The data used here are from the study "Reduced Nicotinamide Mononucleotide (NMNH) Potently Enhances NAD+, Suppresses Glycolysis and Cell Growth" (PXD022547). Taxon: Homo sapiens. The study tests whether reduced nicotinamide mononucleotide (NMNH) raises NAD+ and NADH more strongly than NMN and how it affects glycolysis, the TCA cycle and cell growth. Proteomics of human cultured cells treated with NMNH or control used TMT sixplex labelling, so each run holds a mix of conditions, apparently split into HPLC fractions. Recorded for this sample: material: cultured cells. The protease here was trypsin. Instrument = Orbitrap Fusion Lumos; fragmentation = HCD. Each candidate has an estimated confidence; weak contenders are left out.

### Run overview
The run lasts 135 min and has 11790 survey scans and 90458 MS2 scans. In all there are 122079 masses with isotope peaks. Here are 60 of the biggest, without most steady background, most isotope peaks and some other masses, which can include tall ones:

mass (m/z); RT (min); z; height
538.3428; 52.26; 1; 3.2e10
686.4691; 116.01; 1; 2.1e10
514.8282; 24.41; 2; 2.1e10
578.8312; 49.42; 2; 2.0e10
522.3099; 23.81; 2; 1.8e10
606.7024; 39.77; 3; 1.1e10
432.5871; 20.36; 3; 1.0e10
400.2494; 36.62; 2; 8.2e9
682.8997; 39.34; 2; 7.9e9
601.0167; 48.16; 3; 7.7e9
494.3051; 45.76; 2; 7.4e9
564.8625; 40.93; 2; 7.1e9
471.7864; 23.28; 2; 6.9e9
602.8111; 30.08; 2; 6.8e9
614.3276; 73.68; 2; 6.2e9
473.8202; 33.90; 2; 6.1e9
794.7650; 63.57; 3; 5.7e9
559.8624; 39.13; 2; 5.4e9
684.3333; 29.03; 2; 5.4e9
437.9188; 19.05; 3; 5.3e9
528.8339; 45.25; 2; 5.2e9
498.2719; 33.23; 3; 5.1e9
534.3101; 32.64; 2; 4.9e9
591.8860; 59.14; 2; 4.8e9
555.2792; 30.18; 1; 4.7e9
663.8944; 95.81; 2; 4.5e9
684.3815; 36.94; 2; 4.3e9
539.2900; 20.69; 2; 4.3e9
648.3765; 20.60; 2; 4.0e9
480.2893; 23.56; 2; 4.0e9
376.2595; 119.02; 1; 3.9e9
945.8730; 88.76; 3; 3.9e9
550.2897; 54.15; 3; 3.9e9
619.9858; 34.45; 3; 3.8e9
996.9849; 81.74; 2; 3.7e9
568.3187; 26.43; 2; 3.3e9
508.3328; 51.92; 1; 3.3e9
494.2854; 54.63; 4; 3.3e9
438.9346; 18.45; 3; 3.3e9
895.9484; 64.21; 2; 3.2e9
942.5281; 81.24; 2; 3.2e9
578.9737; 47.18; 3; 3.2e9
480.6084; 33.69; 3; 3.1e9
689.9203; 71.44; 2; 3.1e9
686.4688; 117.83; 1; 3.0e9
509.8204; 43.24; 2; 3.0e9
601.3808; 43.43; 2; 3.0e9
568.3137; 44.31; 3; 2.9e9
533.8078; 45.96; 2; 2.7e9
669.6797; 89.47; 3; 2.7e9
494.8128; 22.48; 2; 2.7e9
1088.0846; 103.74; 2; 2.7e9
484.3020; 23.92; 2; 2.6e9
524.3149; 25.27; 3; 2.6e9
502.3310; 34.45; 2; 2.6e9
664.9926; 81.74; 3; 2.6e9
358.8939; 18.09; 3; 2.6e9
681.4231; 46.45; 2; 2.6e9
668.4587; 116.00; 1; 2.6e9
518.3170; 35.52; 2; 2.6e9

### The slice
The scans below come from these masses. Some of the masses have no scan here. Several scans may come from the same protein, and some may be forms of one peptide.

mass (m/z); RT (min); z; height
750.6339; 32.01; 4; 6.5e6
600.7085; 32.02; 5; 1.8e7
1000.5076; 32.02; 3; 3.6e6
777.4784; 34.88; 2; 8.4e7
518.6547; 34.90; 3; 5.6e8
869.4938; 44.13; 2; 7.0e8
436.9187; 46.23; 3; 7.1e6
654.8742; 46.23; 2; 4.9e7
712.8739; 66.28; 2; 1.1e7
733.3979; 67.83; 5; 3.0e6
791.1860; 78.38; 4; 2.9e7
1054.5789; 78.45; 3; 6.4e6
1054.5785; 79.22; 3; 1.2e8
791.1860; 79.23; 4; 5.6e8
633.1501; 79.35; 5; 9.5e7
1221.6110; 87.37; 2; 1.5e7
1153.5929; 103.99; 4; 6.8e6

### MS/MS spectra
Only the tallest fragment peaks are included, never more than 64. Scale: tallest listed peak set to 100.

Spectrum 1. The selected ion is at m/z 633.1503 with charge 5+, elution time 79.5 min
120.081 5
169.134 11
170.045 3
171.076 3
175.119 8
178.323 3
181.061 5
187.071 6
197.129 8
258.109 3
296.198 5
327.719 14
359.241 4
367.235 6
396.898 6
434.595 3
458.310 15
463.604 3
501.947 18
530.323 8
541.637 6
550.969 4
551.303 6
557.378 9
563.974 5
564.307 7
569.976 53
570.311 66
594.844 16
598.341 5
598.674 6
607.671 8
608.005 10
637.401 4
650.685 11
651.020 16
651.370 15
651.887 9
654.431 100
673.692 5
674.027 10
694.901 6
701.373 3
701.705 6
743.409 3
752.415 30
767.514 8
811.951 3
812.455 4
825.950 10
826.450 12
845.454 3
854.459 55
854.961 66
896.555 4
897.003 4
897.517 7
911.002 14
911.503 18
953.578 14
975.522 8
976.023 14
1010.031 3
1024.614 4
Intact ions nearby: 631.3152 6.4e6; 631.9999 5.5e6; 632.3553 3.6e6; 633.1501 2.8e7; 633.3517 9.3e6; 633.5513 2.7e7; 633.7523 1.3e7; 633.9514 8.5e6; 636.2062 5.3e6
Interpretation: [+229.1629]-K[+229.1629]TFSHELSDFGLESTAGEIPVVAIR (confidence 0.99)
Peak assignments: 120.08 imm. F, 169.13 int(PV-CO), 175.12 y1, 187.07 int(GE), 197.13 int(PV), 258.11 int(AGE), 296.20 int(PVV), 327.72 y6(2+), 359.24 y3, 367.24 int(PVVA), 396.90 b6(3+), 434.60 b7(3+), 458.31 y4, 463.60 b8(3+), 501.95 b9(3+), 530.32 b5(2+), 550.97 b10(3+), 551.30 b10(3+) isotope, 557.38 y5, 569.98 b11(3+), 570.31 b11(3+) isotope, 594.84 b6(2+), 598.34 y12-NH3(2+), 607.67 b12(3+), 608.01 b12(3+) isotope, 637.40 y6-NH3, 650.69 b13(3+), 651.02 b13(3+) isotope, 654.43 y6, 694.90 b8(2+), 743.41 b9-H2O(2+), 752.42 b9(2+), 767.51 y7, 825.95 b10(2+), 826.45 b10(2+) isotope, 845.45 b11-H2O(2+), 854.46 b11(2+), 854.96 b11(2+) isotope, 896.56 y8, 911.00 b12(2+), 911.50 b12(2+) isotope, 953.58 y9, 975.52 b13(2+), 976.02 b13(2+) isotope, 1010.03 b14-H2O(2+), 1024.61 y10

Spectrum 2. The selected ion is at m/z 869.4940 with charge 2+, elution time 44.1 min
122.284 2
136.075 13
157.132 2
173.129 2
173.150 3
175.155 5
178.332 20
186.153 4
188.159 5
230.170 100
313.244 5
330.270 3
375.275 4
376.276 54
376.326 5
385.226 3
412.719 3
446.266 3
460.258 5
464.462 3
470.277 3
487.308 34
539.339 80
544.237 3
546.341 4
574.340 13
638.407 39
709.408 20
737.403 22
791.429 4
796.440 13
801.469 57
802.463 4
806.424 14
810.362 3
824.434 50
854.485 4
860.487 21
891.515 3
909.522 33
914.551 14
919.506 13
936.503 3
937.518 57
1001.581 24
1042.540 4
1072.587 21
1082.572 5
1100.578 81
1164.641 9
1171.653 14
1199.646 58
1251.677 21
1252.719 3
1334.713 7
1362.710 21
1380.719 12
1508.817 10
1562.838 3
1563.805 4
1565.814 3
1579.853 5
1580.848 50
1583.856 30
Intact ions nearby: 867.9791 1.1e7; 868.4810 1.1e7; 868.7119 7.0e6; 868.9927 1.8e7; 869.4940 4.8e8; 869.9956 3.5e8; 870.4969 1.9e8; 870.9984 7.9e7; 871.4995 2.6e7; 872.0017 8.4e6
Interpretation: unassigned

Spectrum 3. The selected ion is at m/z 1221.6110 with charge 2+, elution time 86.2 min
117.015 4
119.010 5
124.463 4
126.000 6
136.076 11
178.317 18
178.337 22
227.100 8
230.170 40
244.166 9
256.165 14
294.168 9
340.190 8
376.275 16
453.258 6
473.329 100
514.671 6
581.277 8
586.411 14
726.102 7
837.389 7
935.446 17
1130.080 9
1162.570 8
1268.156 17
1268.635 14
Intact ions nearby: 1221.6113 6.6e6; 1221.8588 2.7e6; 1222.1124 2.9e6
Interpretation: no confident match

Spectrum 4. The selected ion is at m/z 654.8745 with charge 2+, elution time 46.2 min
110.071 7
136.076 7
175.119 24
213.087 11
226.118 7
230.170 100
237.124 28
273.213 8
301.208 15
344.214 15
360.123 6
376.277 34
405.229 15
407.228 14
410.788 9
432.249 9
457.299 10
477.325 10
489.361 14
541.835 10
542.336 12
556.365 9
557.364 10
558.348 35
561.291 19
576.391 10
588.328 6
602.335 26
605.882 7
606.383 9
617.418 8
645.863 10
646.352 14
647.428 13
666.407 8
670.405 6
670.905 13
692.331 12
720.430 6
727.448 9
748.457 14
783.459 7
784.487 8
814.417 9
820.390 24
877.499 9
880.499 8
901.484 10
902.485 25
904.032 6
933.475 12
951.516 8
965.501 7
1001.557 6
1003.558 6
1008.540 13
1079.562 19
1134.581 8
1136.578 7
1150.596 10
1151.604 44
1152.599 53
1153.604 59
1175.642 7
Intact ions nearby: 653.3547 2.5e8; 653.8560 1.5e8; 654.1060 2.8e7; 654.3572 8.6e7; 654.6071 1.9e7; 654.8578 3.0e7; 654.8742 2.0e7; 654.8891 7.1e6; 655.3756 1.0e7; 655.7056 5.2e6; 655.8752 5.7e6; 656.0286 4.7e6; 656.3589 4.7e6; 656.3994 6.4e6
Interpretation: [+229.1629]-AMEMQIK[+229.1629] (confidence 0.99)
Peak assignments: 230.17 whole tag, 273.21 a1, 301.21 b1, 376.28 y1, 432.25 b2, 489.36 y2, 561.29 b3, 617.42 y3, 692.33 b4, 748.46 y4, 820.39 b5, 877.50 y5, 933.48 b6, 1008.54 y6

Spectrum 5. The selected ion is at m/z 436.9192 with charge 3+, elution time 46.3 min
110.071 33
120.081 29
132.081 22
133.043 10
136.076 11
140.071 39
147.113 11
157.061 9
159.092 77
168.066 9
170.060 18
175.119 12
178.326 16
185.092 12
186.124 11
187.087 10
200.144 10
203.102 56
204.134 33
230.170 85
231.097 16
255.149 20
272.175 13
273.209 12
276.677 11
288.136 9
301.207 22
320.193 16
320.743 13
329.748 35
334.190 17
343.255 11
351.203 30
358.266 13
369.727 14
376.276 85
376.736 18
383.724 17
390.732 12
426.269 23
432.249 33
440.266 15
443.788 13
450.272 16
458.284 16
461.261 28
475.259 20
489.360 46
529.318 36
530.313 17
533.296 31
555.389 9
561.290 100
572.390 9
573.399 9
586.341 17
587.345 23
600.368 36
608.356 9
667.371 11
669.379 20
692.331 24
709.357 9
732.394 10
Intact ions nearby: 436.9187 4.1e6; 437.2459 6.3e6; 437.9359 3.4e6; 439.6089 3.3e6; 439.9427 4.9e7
Same neutral mass as scan 4, in a different charge state and at about the same time. Recurring here: that scan's b1, b2, b3, b4, y1 and y2.
Interpretation: [+229.1629]-AMEMQIK[+229.1629] (confidence 0.98)
Peak assignments: 230.17 whole tag, 273.21 a1, 301.21 b1, 358.27 y1-H2O, 376.28 y1, 432.25 b2, 489.36 y2, 533.30 a3, 561.29 b3, 692.33 b4

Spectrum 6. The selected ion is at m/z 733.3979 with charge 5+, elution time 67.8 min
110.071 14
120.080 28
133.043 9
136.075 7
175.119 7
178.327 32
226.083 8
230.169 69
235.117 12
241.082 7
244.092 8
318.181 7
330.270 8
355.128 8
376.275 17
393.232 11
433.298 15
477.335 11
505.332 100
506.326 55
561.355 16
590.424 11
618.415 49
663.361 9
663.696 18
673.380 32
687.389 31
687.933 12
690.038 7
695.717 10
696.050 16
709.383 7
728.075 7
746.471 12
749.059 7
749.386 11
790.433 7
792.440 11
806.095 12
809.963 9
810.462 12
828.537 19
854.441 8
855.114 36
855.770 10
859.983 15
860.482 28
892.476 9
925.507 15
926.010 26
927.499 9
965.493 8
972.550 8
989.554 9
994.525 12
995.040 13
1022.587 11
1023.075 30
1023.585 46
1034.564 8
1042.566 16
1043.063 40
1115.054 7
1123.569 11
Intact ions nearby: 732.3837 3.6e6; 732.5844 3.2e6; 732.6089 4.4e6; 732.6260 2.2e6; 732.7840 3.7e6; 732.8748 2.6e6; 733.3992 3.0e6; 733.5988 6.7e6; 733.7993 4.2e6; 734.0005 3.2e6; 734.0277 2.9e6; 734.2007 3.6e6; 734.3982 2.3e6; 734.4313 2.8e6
Interpretation: K[+229.1629]FIQENIFGIC[+57.0215]PHMTEDNK[+229.1629]DLIQGK[+229.1629] (confidence 0.85) / other (confidence 0.15)
Peak assignments: 110.07 imm. H, 120.08 imm. F, 133.04 imm. C(cam), 230.17 whole tag, 318.18 int(IFG), 330.27 a1, 376.28 y1, 433.30 y2, 477.34 a2, 505.33 b2, 561.36 y3, 590.42 a3, 618.42 b3, 746.47 b4, 790.43 b11(2+), 854.44 y18(3+), 859.98 y11(2+), 860.48 y11(2+) isotope, 925.51 y12(2+), 926.01 y12(2+) isotope, 972.55 b6-NH3, 989.55 b6, 1042.57 y14(2+), 1043.06 y14(2+) isotope

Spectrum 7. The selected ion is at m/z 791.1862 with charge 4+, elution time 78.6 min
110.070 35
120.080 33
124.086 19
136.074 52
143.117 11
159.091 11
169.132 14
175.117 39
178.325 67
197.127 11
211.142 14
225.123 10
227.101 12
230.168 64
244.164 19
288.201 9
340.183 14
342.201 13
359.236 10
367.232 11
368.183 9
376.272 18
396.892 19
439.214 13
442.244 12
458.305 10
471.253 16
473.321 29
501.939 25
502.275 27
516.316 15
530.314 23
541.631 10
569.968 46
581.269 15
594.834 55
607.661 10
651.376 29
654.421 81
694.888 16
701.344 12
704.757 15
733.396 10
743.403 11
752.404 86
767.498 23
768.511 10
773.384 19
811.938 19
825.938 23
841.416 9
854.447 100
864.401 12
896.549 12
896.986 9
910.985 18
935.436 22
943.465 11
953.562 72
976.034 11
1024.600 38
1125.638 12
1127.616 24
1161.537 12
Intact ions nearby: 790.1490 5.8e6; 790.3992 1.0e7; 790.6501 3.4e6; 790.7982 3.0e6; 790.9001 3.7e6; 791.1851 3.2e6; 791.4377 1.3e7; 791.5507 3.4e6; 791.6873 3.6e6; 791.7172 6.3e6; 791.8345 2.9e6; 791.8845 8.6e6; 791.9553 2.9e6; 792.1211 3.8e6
The same neutral mass as scan 1, at another charge. The peaks in common include scan 1's y1, y3, y4, y6, y7, y8, y9 and y10.
Interpretation: [+229.1629]-K[+229.1629]TFSHELSDFGLESTAGEIPVVAIR (confidence 0.99)
Peak assignments: 110.07 imm. H, 120.08 imm. F, 169.13 int(PV-CO), 175.12 y1, 197.13 int(PV), 211.14 int(IP), 230.17 whole tag, 288.20 y2, 340.18 int(EIP), 359.24 y3, 367.23 int(PVVA), 396.89 b6(3+), 458.31 y4, 501.94 b9(3+), 502.28 b9(3+) isotope, 530.31 b5(2+), 569.97 b11(3+), 594.83 b6(2+), 607.66 b12(3+), 651.38 b7(2+), 654.42 y6, 694.89 b8(2+), 743.40 b9-H2O(2+), 752.40 b9(2+), 767.50 y7, 825.94 b10(2+), 854.45 b11(2+), 896.55 y8, 910.99 b12(2+), 953.56 y9, 1024.60 y10, 1125.64 y11

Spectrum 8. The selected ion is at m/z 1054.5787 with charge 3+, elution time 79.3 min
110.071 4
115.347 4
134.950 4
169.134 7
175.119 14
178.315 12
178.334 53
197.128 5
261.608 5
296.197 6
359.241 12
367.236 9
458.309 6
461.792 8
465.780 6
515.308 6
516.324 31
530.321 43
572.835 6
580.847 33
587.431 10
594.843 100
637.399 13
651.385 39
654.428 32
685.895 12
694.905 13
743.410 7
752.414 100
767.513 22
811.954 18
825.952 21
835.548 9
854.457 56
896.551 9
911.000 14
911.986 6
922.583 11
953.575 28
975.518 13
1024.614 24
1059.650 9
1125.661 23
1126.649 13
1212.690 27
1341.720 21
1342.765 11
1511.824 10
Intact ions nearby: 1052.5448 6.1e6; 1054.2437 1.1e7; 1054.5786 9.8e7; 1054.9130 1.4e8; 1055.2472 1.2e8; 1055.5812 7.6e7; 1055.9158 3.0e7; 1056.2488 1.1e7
Same neutral mass as scan 1, in a different charge state and at about the same time. The peaks in common include that scan's y1, y3, y4, y6, y7, y8, y9 and y10.
Interpretation: [+229.1629]-K[+229.1629]TFSHELSDFGLESTAGEIPVVAIR (confidence 0.99)
Peak assignments: 110.07 imm. H, 169.13 int(PV-CO), 175.12 y1, 197.13 int(PV), 296.20 int(PVV), 359.24 y3, 367.24 int(PVVA), 458.31 y4, 461.79 b4(2+), 530.32 b5(2+), 587.43 b1, 594.84 b6(2+), 637.40 y6-NH3, 651.39 b7(2+), 654.43 y6, 685.90 b8-H2O(2+), 694.91 b8(2+), 743.41 b9-H2O(2+), 752.41 b9(2+), 767.51 y7, 825.95 b10(2+), 835.55 b3, 854.46 b11(2+), 896.55 y8, 911.00 b12(2+), 922.58 b4, 953.58 y9, 975.52 b13(2+), 1024.61 y10, 1059.65 b5, 1125.66 y11, 1212.69 y12, 1341.72 y13, 1511.82 y15

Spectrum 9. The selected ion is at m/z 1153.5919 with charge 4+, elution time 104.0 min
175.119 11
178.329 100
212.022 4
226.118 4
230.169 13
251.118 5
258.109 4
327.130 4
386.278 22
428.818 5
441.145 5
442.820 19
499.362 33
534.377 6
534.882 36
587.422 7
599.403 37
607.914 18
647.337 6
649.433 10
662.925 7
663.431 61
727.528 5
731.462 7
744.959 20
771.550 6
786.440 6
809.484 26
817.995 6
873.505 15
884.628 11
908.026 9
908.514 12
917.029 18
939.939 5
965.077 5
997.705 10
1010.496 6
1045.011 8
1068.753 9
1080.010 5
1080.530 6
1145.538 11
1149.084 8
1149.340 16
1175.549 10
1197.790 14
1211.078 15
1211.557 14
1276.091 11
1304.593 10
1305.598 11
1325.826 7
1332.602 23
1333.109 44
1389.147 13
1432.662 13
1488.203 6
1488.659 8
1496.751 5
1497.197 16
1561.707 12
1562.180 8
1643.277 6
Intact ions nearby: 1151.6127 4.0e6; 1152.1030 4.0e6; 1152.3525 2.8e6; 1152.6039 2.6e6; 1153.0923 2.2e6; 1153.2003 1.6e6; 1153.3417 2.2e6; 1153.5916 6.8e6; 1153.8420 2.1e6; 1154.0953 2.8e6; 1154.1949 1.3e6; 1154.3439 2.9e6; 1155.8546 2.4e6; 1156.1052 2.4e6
Interpretation: [+229.1629]-K[+229.1629]LAILAEQYEQSINEMMASQALRLDEAQEAEC[+57.0215]QALR isolated at M+2 (confidence 0.95)
Peak assignments: 175.12 y1, 230.17 whole tag, 258.11 int(EQ), 386.28 b3(2+), 442.82 b4(2+), 499.36 b5(2+), 534.88 b6(2+), 587.42 b1, 599.40 b7(2+), 647.34 y5, 663.43 b8(2+), 744.96 b9(2+), 771.55 b3, 809.48 b10(2+), 873.51 b11(2+), 884.63 b4, 908.03 b12-H2O(2+), 908.51 b12-NH3(2+), 917.03 b12(2+), 965.08 b13-NH3(2+), 997.71 b5, 1068.75 b6, 1080.01 y19(2+), 1145.54 y20(2+), 1175.55 y10, 1197.79 b7, 1211.08 y21(2+), 1304.59 y11, 1305.60 y11 isotope, 1332.60 y23(2+), 1333.11 y23(2+) isotope, 1389.15 y24(2+), 1432.66 y25(2+), 1488.20 y26-NH3(2+)

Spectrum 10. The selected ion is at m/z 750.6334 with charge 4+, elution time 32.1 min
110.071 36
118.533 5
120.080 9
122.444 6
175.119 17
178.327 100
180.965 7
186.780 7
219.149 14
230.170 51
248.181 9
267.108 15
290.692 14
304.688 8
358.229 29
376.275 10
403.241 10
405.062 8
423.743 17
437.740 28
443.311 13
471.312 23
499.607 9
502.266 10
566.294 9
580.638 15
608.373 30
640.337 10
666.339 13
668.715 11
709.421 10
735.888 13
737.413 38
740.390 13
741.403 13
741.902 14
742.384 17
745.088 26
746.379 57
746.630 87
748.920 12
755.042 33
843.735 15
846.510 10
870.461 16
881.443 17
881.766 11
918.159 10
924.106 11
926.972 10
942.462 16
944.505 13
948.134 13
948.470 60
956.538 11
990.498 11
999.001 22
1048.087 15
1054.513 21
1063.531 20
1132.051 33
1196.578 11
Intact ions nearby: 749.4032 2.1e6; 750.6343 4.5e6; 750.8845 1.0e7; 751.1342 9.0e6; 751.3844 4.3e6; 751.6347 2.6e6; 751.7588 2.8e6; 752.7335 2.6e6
Interpretation: [+229.1629]-QIHEHEQENELREQMSGYK[+229.1629]R (confidence 0.99)
Peak assignments: 110.07 imm. H, 175.12 y1, 230.17 whole tag, 267.11 int(HE), 304.69 b3(2+), 358.23 b1, 437.74 b5(2+), 443.31 a2, 471.31 b2, 499.61 y10(3+), 502.27 b6(2+), 566.29 b7(2+), 580.64 y12(3+), 608.37 b3, 666.34 y14(3+), 709.42 a4, 737.41 b4, 740.39 y10-NH3(2+), 746.38 precursor-NH3(4+), 746.63 precursor-NH3(4+) isotope, 748.92 y10(2+), 755.04 y16(3+), 843.74 y18(3+), 870.46 y12(2+), 881.44 y19(3+), 942.46 b19(3+), 990.50 y14-NH3(2+), 999.00 y14(2+), 1054.51 y15-H2O(2+), 1063.53 y15(2+), 1132.05 y16(2+), 1196.58 y17(2+)

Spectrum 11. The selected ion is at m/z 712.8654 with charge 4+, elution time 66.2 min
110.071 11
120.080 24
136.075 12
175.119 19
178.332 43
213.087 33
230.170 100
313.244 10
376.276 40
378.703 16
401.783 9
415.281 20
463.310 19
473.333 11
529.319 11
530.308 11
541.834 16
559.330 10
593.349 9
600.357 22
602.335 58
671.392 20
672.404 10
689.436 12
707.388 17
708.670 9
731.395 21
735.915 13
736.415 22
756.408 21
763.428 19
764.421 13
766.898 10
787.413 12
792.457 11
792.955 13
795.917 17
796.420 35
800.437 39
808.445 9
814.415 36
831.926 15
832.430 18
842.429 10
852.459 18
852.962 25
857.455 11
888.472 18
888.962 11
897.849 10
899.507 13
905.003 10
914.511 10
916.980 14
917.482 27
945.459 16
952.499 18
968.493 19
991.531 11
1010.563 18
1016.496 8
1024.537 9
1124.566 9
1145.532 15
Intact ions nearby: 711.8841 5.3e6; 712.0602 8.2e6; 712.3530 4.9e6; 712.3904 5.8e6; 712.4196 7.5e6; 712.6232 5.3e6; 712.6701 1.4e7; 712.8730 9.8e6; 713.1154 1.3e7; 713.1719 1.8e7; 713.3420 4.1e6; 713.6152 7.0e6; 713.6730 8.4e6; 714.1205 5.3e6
Interpretation: [+229.1629]-AVEAAELC[+57.0215]LEQN[+0.9840]NK[+229.1629]TEVWER (confidence 0.20) / [+229.1629]-AVEAAELC[+57.0215]LEQNN[+0.9840]K[+229.1629]TEVWER (confidence 0.10) / [+229.1629]-AVEAAELC[+57.0215]LEQNNK[+229.1629]TEVWER isolated at M+1 (confidence 0.05) / [+229.1629]-AVEAAELC[+57.0215]LEQ[+0.9840]NNK[+229.1629]TEVWER (confidence 0.05) / other (confidence 0.60)
A deamidated peptide is hard to tell from a heavier isotope of the unmodified one.
Peak assignments, assuming the first: 175.12 y1, 230.17 whole tag, 529.32 b3, 600.36 b4, 671.39 b5, 800.44 b6, 831.93 y11(2+), 832.43 y11(2+) isotope, 888.47 y12(2+), 968.49 y13(2+), 1016.50 y14-NH3(2+)

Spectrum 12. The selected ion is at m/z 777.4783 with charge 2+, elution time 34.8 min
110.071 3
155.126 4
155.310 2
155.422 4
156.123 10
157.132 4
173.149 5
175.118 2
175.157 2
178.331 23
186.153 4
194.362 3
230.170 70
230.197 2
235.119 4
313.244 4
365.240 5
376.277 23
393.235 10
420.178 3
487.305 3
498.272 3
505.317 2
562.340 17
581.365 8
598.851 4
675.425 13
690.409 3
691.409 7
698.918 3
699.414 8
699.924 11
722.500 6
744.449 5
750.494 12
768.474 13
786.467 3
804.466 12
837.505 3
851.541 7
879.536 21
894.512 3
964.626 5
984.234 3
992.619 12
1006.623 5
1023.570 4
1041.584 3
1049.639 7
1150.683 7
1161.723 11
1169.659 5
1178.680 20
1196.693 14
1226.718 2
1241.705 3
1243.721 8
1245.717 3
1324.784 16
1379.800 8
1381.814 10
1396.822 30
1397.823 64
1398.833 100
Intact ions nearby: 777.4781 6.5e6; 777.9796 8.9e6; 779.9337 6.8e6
Interpretation: [+229.1629]-YK[+229.1629]ELGEK[+229.1629] (confidence 0.99)
Peak assignments: 230.17 whole tag, 365.24 a1, 376.28 y1, 393.24 b1, 487.31 y2-H2O, 505.32 y2, 562.34 y3, 581.37 y6(2+), 675.43 y4, 722.50 a2, 750.49 b2, 768.47 precursor-H2O(2+), 804.47 y5, 851.54 a3, 879.54 b3, 964.63 a4, 992.62 b4, 1049.64 b5, 1150.68 a6, 1161.72 y6, 1178.68 b6

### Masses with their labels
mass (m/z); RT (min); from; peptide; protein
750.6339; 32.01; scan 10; [+229.1629]-QIHEHEQENELREQMSGYK[+229.1629]R; TAOK3
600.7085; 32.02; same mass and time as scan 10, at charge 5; [+229.1629]-QIHEHEQENELREQMSGYK[+229.1629]R; TAOK3
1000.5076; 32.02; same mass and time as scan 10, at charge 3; [+229.1629]-QIHEHEQENELREQMSGYK[+229.1629]R; TAOK3
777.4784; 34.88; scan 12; [+229.1629]-YK[+229.1629]ELGEK[+229.1629]; PDIA3
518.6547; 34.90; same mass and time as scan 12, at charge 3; [+229.1629]-YK[+229.1629]ELGEK[+229.1629]; PDIA3
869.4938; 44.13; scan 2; unknown; -
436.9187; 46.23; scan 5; [+229.1629]-AMEMQIK[+229.1629]; TAOK3
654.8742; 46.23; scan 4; [+229.1629]-AMEMQIK[+229.1629]; TAOK3
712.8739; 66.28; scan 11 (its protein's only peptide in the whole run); [+229.1629]-AVEAAELC[+57.0215]LEQN[+0.9840]NK[+229.1629]TEVWER (only a guess); Mgu, if the peptide is right (rests on one peptide)
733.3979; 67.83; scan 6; K[+229.1629]FIQENIFGIC[+57.0215]PHMTEDNK[+229.1629]DLIQGK[+229.1629]; PDIA3
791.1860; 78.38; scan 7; [+229.1629]-K[+229.1629]TFSHELSDFGLESTAGEIPVVAIR; PDIA3
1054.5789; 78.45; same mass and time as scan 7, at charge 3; [+229.1629]-K[+229.1629]TFSHELSDFGLESTAGEIPVVAIR; PDIA3
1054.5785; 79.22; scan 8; [+229.1629]-K[+229.1629]TFSHELSDFGLESTAGEIPVVAIR; PDIA3
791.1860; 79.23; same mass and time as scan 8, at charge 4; [+229.1629]-K[+229.1629]TFSHELSDFGLESTAGEIPVVAIR; PDIA3
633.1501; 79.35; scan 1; [+229.1629]-K[+229.1629]TFSHELSDFGLESTAGEIPVVAIR; PDIA3
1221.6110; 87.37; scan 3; unknown; -
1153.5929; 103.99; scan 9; [+229.1629]-K[+229.1629]LAILAEQYEQSINEMMASQALRLDEAQEAEC[+57.0215]QALR isolated at M+2; TAOK3

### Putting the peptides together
- Scans 1, 6, 7, 8 and 12: 3 peptides of Protein disulfide-isomerase A3 (PDIA3, P30101). These scans cover residues 234-258, 305-329 and 416-422 of its 505 residues.
- Scans 4, 5, 9 and 10: 3 peptides of Serine/threonine-protein kinase TAO3 (TAOK3, Q9H2K8). These scans cover residues 447-466, 714-720 and 764-799 of its 898 residues.